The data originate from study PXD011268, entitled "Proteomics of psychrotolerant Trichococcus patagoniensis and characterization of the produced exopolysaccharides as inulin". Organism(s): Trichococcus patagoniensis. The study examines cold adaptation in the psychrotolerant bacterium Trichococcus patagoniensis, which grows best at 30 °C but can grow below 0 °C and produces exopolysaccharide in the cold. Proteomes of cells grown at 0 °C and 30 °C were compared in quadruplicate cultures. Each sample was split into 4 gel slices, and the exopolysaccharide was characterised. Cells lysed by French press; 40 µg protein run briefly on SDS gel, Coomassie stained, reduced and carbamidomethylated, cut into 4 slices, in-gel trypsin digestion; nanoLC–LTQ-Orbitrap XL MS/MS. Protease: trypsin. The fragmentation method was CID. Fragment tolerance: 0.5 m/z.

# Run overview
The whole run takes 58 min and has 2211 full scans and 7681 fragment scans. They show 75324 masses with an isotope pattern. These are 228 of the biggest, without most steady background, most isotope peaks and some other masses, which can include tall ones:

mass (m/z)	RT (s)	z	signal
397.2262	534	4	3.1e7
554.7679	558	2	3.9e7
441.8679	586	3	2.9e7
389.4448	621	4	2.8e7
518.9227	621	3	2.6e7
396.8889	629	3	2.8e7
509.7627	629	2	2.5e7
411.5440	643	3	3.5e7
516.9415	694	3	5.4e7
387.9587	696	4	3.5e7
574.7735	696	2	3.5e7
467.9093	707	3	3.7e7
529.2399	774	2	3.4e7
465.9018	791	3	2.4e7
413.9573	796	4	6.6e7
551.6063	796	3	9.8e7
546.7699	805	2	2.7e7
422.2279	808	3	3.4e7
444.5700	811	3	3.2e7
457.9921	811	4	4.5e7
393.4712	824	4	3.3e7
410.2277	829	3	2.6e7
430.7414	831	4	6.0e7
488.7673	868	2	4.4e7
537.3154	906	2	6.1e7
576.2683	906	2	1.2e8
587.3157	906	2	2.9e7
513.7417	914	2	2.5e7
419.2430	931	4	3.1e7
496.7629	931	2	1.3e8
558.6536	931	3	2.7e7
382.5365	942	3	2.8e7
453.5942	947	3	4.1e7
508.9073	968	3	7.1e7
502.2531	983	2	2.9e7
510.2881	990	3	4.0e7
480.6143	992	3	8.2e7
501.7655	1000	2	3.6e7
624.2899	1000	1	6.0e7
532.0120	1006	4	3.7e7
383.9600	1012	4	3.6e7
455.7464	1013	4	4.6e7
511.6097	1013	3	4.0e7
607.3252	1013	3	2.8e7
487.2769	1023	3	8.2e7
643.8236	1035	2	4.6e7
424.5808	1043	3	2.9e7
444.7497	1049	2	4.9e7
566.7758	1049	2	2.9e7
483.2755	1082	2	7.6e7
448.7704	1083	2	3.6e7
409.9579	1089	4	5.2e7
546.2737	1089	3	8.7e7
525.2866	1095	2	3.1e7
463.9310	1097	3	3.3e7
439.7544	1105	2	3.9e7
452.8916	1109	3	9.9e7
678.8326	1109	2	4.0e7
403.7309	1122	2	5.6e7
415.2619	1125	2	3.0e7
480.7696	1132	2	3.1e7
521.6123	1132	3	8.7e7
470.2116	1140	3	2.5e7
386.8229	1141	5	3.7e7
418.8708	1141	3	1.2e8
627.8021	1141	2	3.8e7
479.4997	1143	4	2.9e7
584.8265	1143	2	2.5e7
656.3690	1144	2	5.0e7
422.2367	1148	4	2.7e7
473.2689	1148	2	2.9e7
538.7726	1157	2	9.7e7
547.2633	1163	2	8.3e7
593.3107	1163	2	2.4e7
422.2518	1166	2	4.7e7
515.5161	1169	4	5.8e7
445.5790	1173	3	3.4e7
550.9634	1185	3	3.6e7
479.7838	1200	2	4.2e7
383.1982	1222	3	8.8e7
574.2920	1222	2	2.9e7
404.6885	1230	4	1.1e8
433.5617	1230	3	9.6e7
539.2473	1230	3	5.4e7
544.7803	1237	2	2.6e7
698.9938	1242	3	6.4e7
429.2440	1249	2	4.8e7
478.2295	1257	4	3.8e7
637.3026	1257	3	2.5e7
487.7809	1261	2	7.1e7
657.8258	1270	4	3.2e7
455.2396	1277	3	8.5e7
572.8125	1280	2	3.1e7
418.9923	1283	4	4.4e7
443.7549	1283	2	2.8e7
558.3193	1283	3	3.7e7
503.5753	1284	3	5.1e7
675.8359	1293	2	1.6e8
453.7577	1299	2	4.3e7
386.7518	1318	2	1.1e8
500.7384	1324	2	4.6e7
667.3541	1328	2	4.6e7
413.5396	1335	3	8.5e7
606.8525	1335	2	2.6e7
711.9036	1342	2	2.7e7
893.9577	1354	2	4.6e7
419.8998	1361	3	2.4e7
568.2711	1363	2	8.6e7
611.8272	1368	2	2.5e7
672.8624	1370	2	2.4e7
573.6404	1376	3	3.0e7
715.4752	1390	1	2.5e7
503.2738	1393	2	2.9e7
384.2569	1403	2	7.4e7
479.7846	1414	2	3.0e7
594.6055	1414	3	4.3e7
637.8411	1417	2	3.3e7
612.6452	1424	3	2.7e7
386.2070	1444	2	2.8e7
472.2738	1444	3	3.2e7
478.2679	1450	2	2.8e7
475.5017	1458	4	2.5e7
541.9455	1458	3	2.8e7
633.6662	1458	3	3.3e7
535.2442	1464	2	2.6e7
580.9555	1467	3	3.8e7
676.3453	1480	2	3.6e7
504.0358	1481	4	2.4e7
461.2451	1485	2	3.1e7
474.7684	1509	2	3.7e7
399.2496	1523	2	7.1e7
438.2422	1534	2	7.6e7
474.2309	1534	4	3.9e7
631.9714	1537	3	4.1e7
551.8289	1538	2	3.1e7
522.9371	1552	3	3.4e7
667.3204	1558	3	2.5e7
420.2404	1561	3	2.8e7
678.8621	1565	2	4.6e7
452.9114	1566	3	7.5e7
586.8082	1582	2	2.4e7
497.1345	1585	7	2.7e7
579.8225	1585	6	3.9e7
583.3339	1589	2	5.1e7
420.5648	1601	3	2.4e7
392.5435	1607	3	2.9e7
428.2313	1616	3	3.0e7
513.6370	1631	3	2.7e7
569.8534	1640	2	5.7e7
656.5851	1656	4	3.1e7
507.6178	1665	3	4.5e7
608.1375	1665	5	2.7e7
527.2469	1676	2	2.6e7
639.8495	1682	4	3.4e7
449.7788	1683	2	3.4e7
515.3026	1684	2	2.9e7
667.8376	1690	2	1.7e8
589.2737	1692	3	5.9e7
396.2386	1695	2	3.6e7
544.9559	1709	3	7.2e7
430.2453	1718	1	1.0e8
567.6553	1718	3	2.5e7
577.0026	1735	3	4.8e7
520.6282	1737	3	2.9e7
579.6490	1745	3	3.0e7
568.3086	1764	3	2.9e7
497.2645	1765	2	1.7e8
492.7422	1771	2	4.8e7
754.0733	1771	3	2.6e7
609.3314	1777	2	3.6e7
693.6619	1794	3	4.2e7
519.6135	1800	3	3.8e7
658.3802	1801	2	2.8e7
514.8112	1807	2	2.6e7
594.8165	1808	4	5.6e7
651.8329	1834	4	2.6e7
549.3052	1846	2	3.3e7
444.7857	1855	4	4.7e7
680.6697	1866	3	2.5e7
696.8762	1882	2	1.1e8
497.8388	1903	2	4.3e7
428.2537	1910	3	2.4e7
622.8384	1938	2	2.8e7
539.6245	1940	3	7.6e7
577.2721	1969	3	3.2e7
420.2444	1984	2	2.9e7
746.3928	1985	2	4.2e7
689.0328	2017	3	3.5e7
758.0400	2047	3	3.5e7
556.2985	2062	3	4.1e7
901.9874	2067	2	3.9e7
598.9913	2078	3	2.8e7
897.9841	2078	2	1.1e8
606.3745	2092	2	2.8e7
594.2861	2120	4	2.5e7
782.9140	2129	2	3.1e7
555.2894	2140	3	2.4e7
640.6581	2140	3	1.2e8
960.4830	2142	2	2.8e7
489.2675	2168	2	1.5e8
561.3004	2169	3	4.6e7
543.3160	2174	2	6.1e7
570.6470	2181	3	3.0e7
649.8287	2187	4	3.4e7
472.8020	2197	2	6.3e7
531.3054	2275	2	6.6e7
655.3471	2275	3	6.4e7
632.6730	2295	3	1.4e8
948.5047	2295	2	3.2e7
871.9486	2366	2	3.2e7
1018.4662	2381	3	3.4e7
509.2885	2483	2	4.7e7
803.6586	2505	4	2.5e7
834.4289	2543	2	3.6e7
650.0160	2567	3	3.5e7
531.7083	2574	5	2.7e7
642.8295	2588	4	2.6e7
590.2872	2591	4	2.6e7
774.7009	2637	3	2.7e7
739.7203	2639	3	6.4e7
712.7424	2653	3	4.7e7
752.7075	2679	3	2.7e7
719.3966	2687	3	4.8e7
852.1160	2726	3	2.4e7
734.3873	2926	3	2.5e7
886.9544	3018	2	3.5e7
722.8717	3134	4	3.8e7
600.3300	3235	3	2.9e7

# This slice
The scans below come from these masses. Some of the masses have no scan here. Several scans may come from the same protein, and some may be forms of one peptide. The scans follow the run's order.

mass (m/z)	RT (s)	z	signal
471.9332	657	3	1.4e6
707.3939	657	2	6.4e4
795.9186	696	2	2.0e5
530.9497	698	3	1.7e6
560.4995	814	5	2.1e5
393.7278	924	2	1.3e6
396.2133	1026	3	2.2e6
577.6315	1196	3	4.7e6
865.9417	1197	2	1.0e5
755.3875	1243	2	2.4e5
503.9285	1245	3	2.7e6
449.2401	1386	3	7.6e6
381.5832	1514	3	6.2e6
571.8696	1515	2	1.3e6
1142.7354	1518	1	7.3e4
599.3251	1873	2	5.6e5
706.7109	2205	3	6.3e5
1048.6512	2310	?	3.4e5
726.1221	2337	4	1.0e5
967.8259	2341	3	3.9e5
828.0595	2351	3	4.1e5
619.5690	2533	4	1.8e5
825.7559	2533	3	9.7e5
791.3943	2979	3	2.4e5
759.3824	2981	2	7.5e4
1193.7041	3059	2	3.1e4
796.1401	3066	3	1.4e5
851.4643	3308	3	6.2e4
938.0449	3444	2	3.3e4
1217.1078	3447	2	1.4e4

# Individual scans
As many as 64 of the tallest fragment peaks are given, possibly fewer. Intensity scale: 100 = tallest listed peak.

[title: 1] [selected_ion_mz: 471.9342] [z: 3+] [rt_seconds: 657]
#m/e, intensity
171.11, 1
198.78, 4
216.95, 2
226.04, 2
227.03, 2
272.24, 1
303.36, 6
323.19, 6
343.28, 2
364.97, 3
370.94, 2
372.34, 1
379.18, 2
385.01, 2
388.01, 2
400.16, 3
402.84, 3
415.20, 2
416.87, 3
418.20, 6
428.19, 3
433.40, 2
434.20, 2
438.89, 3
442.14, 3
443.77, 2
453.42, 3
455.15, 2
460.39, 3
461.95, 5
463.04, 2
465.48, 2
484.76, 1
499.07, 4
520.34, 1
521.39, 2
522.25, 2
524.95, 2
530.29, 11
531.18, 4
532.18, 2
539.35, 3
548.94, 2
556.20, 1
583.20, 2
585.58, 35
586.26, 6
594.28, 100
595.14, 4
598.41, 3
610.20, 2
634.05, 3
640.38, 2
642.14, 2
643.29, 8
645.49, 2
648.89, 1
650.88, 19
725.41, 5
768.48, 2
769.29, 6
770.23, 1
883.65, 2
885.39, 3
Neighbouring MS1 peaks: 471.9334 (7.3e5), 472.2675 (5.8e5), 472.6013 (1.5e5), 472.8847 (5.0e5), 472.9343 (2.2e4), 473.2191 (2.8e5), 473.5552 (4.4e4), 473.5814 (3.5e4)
Peptide candidates:
1) LIQREENLDRK, 0.99
From: Ribonuclease Y (rny, A0A2T5ILG4)
Matched peaks: b2+ at 227.03, y5++ at 323.19, y3-H2O+ at 400.16, y3+ at 418.20, b7++ at 442.14, y8++ at 530.29, y9-H2O++ or y9-NH3++ at 585.58, y9++ at 594.28, b5+ at 640.38, y10++ at 650.88, b6+ at 769.29, b6+ isotope at 770.23

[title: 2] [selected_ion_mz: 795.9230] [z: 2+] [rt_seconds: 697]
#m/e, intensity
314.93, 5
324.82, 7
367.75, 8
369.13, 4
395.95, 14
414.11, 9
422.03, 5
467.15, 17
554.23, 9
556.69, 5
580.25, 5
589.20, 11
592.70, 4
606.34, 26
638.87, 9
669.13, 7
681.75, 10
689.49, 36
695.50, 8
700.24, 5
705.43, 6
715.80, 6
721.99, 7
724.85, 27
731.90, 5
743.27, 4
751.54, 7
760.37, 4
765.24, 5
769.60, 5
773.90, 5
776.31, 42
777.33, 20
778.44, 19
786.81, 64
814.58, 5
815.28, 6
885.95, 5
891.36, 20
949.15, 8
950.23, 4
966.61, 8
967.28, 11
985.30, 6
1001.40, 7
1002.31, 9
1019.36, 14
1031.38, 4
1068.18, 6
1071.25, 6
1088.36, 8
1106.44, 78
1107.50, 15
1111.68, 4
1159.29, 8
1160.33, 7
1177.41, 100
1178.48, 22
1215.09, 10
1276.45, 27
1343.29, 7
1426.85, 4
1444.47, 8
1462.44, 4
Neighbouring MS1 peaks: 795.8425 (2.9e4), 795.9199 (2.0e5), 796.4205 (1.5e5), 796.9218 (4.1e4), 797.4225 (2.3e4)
Peptide candidates:
1) AAATVASQDAVTEKTK, 0.99
From: ATP-binding cassette subfamily F protein uup (C8U37_1084, A0A2T5IKT8)
Matched peaks: b4+ at 314.93, b5-H2O+ at 395.95, b5+ at 414.11, b6-H2O+ at 467.15, b7-H2O+ at 554.23, y5-NH3+ or y11++ at 589.20, y5+ at 606.34, y12++ at 638.87, y13++ at 689.49, b8+ at 700.24, y6+ at 705.43, y14++ at 724.85, y15++ at 760.37, y7+ at 776.31, y7+ isotope at 777.33, p-H2O++ at 786.81, b9+ at 815.28, y8+ at 891.36, b11-H2O+ at 967.28, b11+ at 985.30, y9-H2O+ at 1001.40, y9-NH3+ at 1002.31, y9+ at 1019.36, y10-H2O+ at 1088.36, y10+ at 1106.44, y10+ isotope at 1107.50, y11+ at 1177.41, y11+ isotope at 1178.48, y12+ at 1276.45, b15+ at 1444.47

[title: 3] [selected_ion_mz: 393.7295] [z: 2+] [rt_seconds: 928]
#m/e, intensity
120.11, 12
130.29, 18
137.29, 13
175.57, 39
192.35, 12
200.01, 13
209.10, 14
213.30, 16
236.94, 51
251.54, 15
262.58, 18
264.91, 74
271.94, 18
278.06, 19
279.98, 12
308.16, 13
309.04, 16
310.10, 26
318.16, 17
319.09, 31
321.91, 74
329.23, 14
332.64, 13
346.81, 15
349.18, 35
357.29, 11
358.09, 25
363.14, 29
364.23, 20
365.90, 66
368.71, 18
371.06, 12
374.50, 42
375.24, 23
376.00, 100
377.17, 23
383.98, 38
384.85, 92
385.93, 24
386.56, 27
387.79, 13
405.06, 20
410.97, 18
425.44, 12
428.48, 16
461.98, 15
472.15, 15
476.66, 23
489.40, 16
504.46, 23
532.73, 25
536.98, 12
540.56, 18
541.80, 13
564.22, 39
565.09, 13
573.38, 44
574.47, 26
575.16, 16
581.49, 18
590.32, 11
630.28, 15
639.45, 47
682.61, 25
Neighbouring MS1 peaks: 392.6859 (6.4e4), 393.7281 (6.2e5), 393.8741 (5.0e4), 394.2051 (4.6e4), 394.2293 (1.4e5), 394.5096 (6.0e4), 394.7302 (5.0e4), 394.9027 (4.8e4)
Peptide candidates: not identified

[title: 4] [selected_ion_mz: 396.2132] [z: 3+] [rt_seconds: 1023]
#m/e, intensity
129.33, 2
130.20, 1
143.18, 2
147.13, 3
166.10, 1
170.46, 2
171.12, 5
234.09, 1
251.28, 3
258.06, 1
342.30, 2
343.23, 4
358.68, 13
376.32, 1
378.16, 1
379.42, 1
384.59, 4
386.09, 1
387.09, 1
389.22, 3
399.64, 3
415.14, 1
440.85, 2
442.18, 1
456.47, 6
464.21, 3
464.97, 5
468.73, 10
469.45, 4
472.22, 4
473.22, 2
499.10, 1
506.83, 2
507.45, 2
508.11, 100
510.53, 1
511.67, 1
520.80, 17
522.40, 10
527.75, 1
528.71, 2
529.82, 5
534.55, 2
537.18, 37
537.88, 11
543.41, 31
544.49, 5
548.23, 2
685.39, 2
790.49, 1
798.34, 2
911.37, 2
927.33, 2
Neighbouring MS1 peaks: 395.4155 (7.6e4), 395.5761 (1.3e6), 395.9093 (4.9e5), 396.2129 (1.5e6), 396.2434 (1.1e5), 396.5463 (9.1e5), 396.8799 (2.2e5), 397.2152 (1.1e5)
Peptide candidates:
1) IHRFEDLEK, 0.99
From: ATP-binding cassette subfamily F protein uup (C8U37_1084, A0A2T5IKT8)
Matched peaks: y1+ at 147.13, b2+ at 251.28, y8+++ at 358.68, b6++ at 399.64, b7++ at 456.47, y7++ at 468.73, b8++ at 520.80, y8++ at 537.18

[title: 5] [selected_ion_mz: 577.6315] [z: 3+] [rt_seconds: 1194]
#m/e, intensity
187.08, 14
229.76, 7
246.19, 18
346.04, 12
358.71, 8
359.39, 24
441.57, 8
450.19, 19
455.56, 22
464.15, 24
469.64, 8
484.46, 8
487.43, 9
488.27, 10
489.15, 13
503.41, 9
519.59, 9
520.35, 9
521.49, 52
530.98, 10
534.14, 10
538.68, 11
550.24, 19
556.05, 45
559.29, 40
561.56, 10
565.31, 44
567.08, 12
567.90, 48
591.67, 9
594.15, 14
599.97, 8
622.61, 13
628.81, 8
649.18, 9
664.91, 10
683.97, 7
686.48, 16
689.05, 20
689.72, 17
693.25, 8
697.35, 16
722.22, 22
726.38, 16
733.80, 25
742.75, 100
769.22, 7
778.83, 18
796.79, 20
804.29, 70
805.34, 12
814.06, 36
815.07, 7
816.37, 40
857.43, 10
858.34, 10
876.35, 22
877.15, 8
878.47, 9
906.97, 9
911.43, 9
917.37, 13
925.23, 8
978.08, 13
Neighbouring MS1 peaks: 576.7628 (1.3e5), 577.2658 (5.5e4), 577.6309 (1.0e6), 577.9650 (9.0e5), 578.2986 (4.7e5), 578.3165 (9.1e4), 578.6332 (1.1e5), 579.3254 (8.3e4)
Peptide candidates:
1) VM(ox)VKPDQLDDSQAIR, 0.99
From: Ribonuclease Y (rny, A0A2T5ILG4)
Matched peaks: b3+ at 346.04, y3+ at 359.39, b8++ at 464.15, y4+ at 487.43, b9++ at 521.49, b6+ at 686.48, y12++ at 693.25, b13++ at 722.22, y13++ at 742.75, b14++ at 778.83, y7+ at 804.29, y7+ isotope at 805.34, y14++ at 816.37, y8+ at 917.37

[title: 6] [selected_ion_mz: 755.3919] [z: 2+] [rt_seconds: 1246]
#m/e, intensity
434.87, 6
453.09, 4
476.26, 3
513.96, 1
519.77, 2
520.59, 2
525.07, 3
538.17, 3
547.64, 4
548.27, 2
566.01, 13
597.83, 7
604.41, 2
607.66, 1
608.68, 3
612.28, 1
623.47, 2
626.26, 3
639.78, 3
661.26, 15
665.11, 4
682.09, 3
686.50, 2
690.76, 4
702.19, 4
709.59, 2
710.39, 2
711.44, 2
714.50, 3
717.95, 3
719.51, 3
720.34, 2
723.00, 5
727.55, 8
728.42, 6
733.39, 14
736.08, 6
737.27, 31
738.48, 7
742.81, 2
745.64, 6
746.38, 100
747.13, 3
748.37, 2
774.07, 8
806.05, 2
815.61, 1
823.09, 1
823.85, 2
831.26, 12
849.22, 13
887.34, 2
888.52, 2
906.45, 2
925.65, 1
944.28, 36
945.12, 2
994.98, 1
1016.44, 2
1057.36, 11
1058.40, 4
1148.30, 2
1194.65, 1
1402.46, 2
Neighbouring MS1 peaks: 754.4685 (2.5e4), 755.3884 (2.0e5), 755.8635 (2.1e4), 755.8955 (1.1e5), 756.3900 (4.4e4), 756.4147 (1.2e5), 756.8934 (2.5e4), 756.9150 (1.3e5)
Peptide candidates:
1) EGEHIGLIGQNGTGK, 0.99
From: ATP-binding cassette subfamily F protein uup (C8U37_1084, A0A2T5IKT8)
Matched peaks: b4-H2O+ at 434.87, b4+ at 453.09, a5+ at 538.17, b5+ at 566.01, y12++ at 597.83, y7+ at 661.26, y14++ at 690.76, b7+ at 736.08, p-H2O++ at 746.38, y8+ at 774.07, b8-H2O+ at 831.26, b8+ at 849.22, y9+ at 887.34, y10+ at 944.28, y10+ isotope at 945.12, b10-H2O+ at 1016.44, y11+ at 1057.36, y11+ isotope at 1058.40

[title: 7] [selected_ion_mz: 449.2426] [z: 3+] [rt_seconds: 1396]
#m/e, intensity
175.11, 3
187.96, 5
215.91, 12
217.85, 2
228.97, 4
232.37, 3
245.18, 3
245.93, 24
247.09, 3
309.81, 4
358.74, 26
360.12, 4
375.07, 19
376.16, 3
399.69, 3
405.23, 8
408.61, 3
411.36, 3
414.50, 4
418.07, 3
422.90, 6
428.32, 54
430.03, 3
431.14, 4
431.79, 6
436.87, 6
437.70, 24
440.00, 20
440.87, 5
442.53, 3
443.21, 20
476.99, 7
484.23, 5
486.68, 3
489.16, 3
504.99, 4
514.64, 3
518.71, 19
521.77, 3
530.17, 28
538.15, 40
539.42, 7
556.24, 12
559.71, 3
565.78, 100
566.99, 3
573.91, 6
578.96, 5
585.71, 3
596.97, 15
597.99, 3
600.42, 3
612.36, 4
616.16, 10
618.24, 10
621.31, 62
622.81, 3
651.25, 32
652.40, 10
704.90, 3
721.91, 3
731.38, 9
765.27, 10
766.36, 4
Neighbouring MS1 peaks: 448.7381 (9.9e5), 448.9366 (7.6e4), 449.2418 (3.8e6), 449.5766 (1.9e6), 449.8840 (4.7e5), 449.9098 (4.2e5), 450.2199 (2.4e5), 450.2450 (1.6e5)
Peptide candidates:
1) NTASQILEDARK, 0.99
From: Ribonuclease Y (rny, A0A2T5ILG4)
Matched peaks: b2+ at 215.91, p-H2O+++ at 443.21, y4+ at 489.16, y9++ at 530.17, y10++ at 565.78, y11++ at 616.16, y5+ at 618.24, y6+ at 731.38

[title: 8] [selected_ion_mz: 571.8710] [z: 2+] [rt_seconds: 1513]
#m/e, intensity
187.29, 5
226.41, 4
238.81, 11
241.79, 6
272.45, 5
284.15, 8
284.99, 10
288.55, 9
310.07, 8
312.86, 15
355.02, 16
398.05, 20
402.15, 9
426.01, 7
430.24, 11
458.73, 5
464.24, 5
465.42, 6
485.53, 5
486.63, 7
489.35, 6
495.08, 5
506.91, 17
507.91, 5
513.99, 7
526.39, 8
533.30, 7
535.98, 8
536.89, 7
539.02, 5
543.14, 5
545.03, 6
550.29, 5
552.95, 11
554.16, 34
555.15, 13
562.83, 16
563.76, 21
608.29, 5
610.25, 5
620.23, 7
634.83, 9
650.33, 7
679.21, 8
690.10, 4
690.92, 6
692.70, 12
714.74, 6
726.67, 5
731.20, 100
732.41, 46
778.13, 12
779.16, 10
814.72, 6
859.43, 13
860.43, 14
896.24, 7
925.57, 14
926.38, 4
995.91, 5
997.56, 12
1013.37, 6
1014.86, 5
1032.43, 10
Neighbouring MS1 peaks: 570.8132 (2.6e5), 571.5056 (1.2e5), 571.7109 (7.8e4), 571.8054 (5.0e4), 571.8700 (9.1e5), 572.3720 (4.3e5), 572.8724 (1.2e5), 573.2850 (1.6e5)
Peptide candidates:
1) AVIKPAVVFAK, 0.99
From: PTS system D-fructose-specific IIA component (F1P-forming) (Frc family) /PTS system D-fructose-specific IIB component (F1P-forming) (Frc family) /PTS system D-fructose-specific IIC component (F1P-f... (C8U37_1321, A0A2T5I8B6)
Matched peaks: b3+ at 284.15, y8++ at 430.24, y4+ at 464.24, p-H2O++ at 562.83, y7+ at 731.20, y8+ at 859.43, b9+ at 925.57, b9+ isotope at 926.38

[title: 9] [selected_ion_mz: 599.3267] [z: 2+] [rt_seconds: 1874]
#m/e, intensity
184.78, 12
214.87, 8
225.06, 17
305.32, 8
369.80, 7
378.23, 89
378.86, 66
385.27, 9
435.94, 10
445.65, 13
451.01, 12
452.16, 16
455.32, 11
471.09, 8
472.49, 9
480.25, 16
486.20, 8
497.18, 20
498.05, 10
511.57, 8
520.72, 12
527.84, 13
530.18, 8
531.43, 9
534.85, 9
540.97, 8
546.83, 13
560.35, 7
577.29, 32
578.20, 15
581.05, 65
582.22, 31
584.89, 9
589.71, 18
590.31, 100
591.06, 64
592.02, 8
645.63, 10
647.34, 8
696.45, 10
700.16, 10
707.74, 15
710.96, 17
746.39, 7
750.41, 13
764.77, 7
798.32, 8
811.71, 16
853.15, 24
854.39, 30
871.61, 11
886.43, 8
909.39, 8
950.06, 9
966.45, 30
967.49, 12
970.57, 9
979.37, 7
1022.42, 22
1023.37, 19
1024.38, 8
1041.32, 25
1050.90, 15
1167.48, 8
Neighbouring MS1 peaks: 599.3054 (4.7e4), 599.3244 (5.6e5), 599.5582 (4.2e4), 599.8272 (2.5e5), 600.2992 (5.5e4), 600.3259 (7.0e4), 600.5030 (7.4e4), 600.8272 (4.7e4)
Peptide candidates:
1) TLLDFRYNR, 0.80
From: GTPase Obg (obg, A0A2T5IKC8), if the peptide is right
Matched peaks: b2+ at 214.87, y5++ at 378.23, y6++ at 435.94, y3+ at 452.16, b7++ at 455.32, b6+ at 746.39, b7+ at 909.39, y7-NH3+ at 966.45, y7-NH3+ isotope at 967.49

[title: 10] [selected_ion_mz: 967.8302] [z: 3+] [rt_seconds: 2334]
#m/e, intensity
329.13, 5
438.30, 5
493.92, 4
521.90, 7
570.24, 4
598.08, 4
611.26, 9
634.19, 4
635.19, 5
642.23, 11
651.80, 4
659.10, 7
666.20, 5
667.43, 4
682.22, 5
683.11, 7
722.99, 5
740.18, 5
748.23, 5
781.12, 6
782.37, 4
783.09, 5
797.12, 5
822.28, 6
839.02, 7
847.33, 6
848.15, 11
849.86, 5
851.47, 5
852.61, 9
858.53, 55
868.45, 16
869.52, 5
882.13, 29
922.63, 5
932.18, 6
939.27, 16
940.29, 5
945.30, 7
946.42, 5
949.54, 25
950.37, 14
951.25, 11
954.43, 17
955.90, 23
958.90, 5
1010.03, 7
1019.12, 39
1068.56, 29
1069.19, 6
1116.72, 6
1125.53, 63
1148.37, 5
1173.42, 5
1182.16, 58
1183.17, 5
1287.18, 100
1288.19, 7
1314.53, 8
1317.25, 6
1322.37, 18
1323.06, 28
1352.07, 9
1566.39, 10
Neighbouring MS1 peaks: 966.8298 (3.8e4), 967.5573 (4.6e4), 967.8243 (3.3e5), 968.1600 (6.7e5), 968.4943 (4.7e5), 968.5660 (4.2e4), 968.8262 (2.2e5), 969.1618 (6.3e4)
Peptide candidates:
1) QEAPILNVEGDTFAVSESDEKPSIIGR, 0.90
From: PTS system D-fructose-specific IIA component (F1P-forming) (Frc family) /PTS system D-fructose-specific IIB component (F1P-forming) (Frc family) /PTS system D-fructose-specific IIC component (F1P-f... (C8U37_1321, A0A2T5I8B6)
Matched peaks: b3+ at 329.13, y6+ at 642.23, y24-H2O+++ at 852.61, y24+++ at 858.53, y16++ at 868.45, y25+++ at 882.13, y18++ at 954.43, y19-H2O++ at 1010.03, y19++ at 1019.12, y20++ at 1068.56, y21++ at 1125.53, y22++ at 1182.16, y24++ at 1287.18, y25++ at 1323.06

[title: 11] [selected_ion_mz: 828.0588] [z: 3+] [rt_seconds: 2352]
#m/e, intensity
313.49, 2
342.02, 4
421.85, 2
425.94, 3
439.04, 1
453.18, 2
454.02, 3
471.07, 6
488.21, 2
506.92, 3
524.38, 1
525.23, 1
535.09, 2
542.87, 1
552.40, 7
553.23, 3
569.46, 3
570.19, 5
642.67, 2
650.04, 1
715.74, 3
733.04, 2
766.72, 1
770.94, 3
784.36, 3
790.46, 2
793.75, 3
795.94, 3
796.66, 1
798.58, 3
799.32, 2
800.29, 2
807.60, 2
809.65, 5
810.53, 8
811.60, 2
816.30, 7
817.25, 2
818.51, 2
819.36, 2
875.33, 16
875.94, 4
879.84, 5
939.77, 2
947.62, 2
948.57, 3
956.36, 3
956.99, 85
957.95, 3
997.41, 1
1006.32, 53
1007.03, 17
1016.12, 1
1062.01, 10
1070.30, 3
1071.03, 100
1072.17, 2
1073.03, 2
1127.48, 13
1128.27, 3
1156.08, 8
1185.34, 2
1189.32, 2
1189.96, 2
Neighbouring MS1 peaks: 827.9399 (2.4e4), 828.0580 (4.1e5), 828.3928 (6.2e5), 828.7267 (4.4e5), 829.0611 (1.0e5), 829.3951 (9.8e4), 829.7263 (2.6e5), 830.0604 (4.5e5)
Peptide candidates:
1) NGGLEVYTGNYEDYLFQKSER, 0.99
From: ATP-binding cassette subfamily F protein uup (C8U37_1084, A0A2T5IKT8)
Matched peaks: b4+ at 342.02, b5-H2O+ at 453.18, b5+ at 471.07, b6+ at 570.19, y14++ at 875.33, y15++ at 956.99, y16++ at 1006.32, y17-H2O++ at 1062.01, y17++ at 1071.03, y18++ at 1127.48, y19++ at 1156.08

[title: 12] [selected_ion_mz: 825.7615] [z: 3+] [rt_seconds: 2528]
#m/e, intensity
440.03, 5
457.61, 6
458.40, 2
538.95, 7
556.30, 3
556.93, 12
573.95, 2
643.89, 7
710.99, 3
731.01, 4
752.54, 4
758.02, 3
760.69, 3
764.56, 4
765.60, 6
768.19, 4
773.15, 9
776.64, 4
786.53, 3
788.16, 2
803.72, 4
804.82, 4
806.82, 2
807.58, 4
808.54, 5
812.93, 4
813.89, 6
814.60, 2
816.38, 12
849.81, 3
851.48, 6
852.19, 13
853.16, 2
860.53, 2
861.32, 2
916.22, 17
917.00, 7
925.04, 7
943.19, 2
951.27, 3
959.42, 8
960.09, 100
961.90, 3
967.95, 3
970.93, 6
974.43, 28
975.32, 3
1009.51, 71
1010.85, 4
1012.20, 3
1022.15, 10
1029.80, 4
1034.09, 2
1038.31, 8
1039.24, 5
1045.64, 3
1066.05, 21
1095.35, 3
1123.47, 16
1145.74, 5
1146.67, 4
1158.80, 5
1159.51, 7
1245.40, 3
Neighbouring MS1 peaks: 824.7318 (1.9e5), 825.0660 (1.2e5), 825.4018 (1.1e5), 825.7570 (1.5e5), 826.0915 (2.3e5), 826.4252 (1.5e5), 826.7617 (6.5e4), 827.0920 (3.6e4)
Peptide candidates:
1) SAADLVSEATVSVVTLPNDDMKGR, 0.99
From: Ribonuclease Y (rny, A0A2T5ILG4)
Matched peaks: b6+ at 556.93, y14++ at 765.60, b8+ at 773.15, y15++ at 816.38, y16++ at 852.19, y17++ at 916.22, y18++ at 960.09, y19++ at 1009.51, y20++ at 1066.05, y21++ at 1123.47, y22++ at 1158.80, y11+ at 1245.40

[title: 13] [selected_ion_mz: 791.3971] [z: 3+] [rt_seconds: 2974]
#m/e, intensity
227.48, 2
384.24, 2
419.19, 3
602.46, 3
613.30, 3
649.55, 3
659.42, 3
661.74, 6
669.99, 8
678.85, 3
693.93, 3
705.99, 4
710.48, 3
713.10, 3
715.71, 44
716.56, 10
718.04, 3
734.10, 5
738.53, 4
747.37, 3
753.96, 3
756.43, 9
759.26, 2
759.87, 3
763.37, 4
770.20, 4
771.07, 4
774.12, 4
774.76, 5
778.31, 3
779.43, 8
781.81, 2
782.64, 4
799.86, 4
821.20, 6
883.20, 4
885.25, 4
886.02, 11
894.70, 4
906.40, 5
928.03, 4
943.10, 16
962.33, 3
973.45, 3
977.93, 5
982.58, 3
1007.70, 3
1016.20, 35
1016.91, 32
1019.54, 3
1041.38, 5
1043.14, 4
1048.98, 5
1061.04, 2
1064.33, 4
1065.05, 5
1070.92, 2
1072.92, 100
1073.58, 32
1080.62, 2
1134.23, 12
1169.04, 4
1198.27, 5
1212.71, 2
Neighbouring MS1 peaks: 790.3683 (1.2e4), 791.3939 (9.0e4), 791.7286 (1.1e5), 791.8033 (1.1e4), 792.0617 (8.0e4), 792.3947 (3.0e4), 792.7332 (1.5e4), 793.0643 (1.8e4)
Peptide candidates:
1) NIIM(ox)DETENQLSHEIAVMIR, 0.99
From: Ribonuclease Y (rny, A0A2T5ILG4)
Matched peaks: y3+ at 419.19, y12++ at 705.99, y18+++ at 715.71, b16++ at 928.03, y16++ at 943.10, b8+ at 962.33, y17++ at 1016.20, b18++ at 1043.14, y18++ at 1072.92

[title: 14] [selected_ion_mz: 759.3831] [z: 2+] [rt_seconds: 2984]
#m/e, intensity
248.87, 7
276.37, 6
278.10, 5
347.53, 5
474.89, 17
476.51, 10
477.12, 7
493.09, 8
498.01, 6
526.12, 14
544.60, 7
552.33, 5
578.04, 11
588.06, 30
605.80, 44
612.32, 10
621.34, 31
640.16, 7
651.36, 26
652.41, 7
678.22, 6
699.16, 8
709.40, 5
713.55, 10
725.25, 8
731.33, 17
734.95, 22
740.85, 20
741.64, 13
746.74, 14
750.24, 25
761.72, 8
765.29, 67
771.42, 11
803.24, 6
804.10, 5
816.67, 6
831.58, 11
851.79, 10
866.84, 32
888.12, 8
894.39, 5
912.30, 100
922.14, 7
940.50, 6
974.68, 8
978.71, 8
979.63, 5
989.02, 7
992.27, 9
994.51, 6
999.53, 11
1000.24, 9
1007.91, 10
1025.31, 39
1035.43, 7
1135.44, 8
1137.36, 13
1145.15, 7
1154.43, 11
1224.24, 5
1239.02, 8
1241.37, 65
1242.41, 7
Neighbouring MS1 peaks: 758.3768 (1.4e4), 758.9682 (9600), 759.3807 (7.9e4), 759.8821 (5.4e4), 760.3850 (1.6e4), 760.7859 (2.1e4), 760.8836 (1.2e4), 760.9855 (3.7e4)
Peptide candidates:
1) YLSEIFNPFMTR, 0.99
From: Penicillin-binding protein 2B (C8U37_101115, A0A2T5IR55)
Matched peaks: b4+ at 493.09, y9++ or a5+ at 578.04, b5-H2O+ at 588.06, y10-H2O++ at 612.32, y10++ at 621.34, y5+ at 651.36, y5+ isotope at 652.41, a6+ at 725.25, p-H2O++ at 750.24, y6+ at 765.29, y7-H2O+ at 894.39, y7+ at 912.30, y8+ at 1025.31, y9-NH3+ at 1137.36, y9+ at 1154.43, y10+ at 1241.37

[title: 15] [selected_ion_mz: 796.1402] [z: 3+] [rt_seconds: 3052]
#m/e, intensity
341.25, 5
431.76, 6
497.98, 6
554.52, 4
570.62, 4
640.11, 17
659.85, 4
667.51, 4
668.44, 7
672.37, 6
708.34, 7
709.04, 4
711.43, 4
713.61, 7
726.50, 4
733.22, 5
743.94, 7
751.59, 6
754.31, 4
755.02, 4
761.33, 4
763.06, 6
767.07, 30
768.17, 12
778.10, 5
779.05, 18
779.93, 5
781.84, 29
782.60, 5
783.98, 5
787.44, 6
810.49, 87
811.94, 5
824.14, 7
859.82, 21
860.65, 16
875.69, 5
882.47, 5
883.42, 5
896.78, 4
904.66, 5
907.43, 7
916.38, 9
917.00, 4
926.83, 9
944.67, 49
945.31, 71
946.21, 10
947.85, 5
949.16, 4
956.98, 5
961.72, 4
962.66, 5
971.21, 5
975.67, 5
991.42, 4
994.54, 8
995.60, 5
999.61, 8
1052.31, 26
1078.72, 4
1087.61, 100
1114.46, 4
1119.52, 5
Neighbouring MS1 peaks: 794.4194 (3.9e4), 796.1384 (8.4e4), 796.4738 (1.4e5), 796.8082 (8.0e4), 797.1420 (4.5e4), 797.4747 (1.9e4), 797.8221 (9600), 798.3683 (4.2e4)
Peptide candidates:
1) VIADVGLVGFPSVGKSTLLSIVSK, 0.99
From: GTPase Obg (obg, A0A2T5IKC8)
Matched peaks: b5+ at 497.98, a7+ at 640.11, y13++ at 659.85, y14++ at 708.34, b8+ at 767.07, b8+ isotope at 768.17, y15++ at 781.84, y16++ at 810.49, b9+ at 824.14, y17++ at 859.82, y18++ at 916.38, y19++ at 945.31, b10+ at 971.21, y20++ at 994.54, y21++ at 1052.31, y22++ at 1087.61, y11-H2O+ at 1114.46

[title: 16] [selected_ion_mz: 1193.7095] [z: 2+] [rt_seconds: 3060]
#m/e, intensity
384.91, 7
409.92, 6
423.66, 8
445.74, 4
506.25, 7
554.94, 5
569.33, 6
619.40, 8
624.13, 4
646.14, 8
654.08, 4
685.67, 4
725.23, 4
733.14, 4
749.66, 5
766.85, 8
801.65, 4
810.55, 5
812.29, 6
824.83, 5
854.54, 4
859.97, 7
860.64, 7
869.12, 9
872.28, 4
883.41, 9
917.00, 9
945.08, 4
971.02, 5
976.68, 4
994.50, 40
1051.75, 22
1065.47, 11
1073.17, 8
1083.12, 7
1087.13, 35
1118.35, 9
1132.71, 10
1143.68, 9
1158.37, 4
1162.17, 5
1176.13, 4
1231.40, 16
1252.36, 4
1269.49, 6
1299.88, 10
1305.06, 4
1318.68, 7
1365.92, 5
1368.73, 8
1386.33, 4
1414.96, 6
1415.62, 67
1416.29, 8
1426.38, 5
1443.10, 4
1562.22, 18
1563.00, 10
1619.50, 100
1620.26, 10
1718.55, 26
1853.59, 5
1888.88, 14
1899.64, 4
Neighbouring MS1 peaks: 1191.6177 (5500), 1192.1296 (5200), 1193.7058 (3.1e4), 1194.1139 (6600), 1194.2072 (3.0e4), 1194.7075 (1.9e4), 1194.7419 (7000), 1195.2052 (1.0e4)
The same neutral mass as scan 15, in a different charge state and at about the same time. Shared peaks include that scan's y16++, y17++, y19++, y20++ and y22++.
Peptide candidates:
1) VIADVGLVGFPSVGKSTLLSIVSK, 0.99
From: GTPase Obg (obg, A0A2T5IKC8)
Matched peaks: b6+ at 554.94, y6+ at 646.14, y16++ at 810.55, y17++ at 859.97, y18++ at 917.00, y19++ at 945.08, y20++ at 994.50, y21++ at 1051.75, y22++ at 1087.13, y11+ at 1132.71, y12+ at 1231.40, y13+ at 1318.68, y14+ at 1415.62, y16+ at 1619.50, y17+ at 1718.55, y19+ at 1888.88

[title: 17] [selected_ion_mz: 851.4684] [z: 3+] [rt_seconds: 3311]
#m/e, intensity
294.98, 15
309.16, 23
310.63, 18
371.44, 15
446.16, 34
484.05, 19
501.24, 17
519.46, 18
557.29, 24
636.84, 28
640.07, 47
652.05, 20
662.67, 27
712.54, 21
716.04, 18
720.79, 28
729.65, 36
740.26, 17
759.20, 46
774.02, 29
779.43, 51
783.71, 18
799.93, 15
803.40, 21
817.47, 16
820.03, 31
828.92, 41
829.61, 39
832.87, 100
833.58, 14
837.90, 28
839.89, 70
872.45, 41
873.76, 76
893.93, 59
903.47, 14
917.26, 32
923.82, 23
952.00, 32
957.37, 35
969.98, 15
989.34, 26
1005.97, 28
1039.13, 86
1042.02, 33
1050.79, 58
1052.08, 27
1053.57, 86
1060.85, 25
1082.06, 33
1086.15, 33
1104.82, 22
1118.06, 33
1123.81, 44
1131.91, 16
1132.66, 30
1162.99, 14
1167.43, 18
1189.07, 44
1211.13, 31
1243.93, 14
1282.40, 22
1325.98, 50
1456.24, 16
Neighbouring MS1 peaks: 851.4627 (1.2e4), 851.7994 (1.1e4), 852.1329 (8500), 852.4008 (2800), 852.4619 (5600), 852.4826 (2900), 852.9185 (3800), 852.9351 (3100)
Peptide candidates:
1) AGEIVGIAGIDGNGQSELIQAITGLR, 0.90
From: Nucleoside ABC transporter ATP-binding protein (C8U37_10729, A0A2T5ILF6)
Matched peaks: y4+ at 446.16, y10++ at 557.29, b16++ at 720.79, y7-H2O+ or a9+ at 740.26, y19++ at 957.37, y21++ at 1042.02, b12+ at 1053.57, b23++ at 1104.82, b13+ at 1167.43

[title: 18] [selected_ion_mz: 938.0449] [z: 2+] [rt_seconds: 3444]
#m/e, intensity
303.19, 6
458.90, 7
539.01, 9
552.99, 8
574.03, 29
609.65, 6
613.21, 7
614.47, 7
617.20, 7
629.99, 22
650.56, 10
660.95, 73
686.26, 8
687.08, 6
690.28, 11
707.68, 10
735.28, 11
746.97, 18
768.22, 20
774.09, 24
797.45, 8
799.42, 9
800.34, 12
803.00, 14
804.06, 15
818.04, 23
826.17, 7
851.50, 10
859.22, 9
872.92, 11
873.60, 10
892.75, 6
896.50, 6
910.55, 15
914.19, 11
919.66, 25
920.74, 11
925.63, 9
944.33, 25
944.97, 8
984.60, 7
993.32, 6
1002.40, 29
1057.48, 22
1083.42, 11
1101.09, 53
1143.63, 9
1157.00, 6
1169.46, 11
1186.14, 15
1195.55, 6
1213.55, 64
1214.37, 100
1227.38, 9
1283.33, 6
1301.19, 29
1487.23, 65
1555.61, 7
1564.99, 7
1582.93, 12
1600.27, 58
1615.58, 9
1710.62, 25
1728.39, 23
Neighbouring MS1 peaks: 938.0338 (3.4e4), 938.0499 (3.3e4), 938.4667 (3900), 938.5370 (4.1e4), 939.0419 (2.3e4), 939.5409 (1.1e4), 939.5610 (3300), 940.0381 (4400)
Peptide candidates:
1) AYTAQIAVLAVLSDALGAK, 0.99
From: Glutamine--fructose-6-phosphate aminotransferase [isomerizing] (glmS, A0A2T5INW7)
Matched peaks: y5+ at 458.90, y6+ at 574.03, y13++ at 614.47, b6-H2O+ at 629.99, y7+ at 660.95, y8+ at 774.09, b8-H2O+ at 800.34, b8+ at 818.04, b9-NH3+ at 914.19, y10+ at 944.33, b10+ at 1002.40, y11+ at 1057.48, b11-H2O+ at 1083.42, b12+ at 1214.37, y13+ at 1227.38, b13-H2O+ at 1283.33, b18-H2O+ at 1710.62

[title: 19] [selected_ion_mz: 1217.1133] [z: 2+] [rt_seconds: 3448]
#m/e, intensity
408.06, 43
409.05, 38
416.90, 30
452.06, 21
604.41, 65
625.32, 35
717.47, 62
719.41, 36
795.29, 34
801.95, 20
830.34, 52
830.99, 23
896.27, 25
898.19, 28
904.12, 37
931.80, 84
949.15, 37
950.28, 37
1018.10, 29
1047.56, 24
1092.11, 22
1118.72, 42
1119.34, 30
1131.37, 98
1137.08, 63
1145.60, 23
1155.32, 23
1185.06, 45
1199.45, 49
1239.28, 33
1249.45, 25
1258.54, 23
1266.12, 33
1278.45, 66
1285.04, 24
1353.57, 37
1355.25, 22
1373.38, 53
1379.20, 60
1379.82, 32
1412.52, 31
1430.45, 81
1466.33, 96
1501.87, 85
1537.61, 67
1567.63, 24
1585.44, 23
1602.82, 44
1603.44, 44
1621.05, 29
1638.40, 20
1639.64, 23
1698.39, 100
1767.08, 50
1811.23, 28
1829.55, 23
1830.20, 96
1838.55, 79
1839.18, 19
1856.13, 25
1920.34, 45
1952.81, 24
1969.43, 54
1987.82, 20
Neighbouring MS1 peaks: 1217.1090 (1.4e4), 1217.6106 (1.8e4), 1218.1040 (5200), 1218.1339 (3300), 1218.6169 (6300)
Peptide candidates:
1) YAM(ox)NVAETASTFAETIISAATVR, 0.99
From: PepF/M3 family oligoendopeptidase (C8U37_109111, A0A2T5IKJ4)
Matched peaks: y6+ at 604.41, y7+ at 717.47, b7+ at 795.29, y8+ at 830.34, b8+ at 896.27, b9-H2O+ at 949.15, b9-NH3+ at 950.28, y11+ at 1131.37, b11+ at 1155.32, y12+ at 1278.45, b13-H2O+ at 1355.25, b13+ at 1373.38, y13+ at 1379.82, y14+ at 1466.33, y15+ at 1537.61, b15-H2O+ at 1585.44, b15+ at 1603.44, y16+ at 1638.40, b17+ at 1829.55, y18+ at 1838.55, b19+ at 1987.82

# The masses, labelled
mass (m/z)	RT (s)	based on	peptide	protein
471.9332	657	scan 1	LIQREENLDRK	rny
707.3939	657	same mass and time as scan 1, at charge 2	LIQREENLDRK	rny
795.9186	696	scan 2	AAATVASQDAVTEKTK	ATP-binding cassette subfamily F protein uup (A0A2T5IKT8)
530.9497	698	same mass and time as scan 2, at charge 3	AAATVASQDAVTEKTK	ATP-binding cassette subfamily F protein uup (A0A2T5IKT8)
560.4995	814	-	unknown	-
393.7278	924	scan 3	unknown	-
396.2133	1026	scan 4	IHRFEDLEK	ATP-binding cassette subfamily F protein uup (A0A2T5IKT8)
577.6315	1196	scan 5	VM(ox)VKPDQLDDSQAIR	rny
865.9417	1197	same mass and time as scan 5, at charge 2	VM(ox)VKPDQLDDSQAIR	rny
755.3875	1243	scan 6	EGEHIGLIGQNGTGK	ATP-binding cassette subfamily F protein uup (A0A2T5IKT8)
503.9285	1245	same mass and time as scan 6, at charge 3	EGEHIGLIGQNGTGK	ATP-binding cassette subfamily F protein uup (A0A2T5IKT8)
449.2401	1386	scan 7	NTASQILEDARK	rny
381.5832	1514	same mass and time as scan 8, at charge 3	AVIKPAVVFAK	PTS system D-fructose-specific IIA component (F1P-forming) (Frc family) /PTS system D-fructose-specific IIB component (F1P-forming) (Frc family) /PTS system D-fructose-specific IIC component (F1P-f... (A0A2T5I8B6)
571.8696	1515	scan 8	AVIKPAVVFAK	PTS system D-fructose-specific IIA component (F1P-forming) (Frc family) /PTS system D-fructose-specific IIB component (F1P-forming) (Frc family) /PTS system D-fructose-specific IIC component (F1P-f... (A0A2T5I8B6)
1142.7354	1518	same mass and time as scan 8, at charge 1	AVIKPAVVFAK	PTS system D-fructose-specific IIA component (F1P-forming) (Frc family) /PTS system D-fructose-specific IIB component (F1P-forming) (Frc family) /PTS system D-fructose-specific IIC component (F1P-f... (A0A2T5I8B6)
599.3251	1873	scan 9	TLLDFRYNR (uncertain)	obg, if the peptide is right
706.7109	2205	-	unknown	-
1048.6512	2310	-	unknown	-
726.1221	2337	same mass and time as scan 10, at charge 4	QEAPILNVEGDTFAVSESDEKPSIIGR	PTS system D-fructose-specific IIA component (F1P-forming) (Frc family) /PTS system D-fructose-specific IIB component (F1P-forming) (Frc family) /PTS system D-fructose-specific IIC component (F1P-f... (A0A2T5I8B6)
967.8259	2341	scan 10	QEAPILNVEGDTFAVSESDEKPSIIGR	PTS system D-fructose-specific IIA component (F1P-forming) (Frc family) /PTS system D-fructose-specific IIB component (F1P-forming) (Frc family) /PTS system D-fructose-specific IIC component (F1P-f... (A0A2T5I8B6)
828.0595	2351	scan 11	NGGLEVYTGNYEDYLFQKSER	ATP-binding cassette subfamily F protein uup (A0A2T5IKT8)
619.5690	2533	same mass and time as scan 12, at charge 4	SAADLVSEATVSVVTLPNDDMKGR	rny
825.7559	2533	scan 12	SAADLVSEATVSVVTLPNDDMKGR	rny
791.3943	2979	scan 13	NIIM(ox)DETENQLSHEIAVMIR	rny
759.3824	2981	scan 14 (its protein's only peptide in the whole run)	YLSEIFNPFMTR	Penicillin-binding protein 2B (A0A2T5IR55) (rests on one peptide)
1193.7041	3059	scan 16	VIADVGLVGFPSVGKSTLLSIVSK	obg
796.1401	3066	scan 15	VIADVGLVGFPSVGKSTLLSIVSK	obg
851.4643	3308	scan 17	AGEIVGIAGIDGNGQSELIQAITGLR	Nucleoside ABC transporter ATP-binding protein (A0A2T5ILF6)
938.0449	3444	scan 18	AYTAQIAVLAVLSDALGAK	glmS
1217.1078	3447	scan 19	YAM(ox)NVAETASTFAETIISAATVR	PepF/M3 family oligoendopeptidase (A0A2T5IKJ4)

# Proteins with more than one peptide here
- Scans 1, 5, 7, 12 and 13: 5 peptides of Ribonuclease Y (rny, A0A2T5ILG4). These scans cover residues 37-48, 90-100, 156-175, 200-223 and 471-485 of its 519 residues.
- Scans 2, 4, 6 and 11: 4 peptides of ATP-binding cassette subfamily F protein uup (C8U37_1084, A0A2T5IKT8). These scans cover residues 28-42, 230-250, 287-295 and 546-561 of its 631 residues.
- Scans 8 and 10: 2 peptides of PTS system D-fructose-specific IIA component (F1P-forming) (Frc family) /PTS system D-fructose-specific IIB component (F1P-forming) (Frc family) /PTS system D-fructose-specific IIC component (F1P-f... (C8U37_1321, A0A2T5I8B6). These scans cover residues 72-82 and 274-300 of its 633 residues.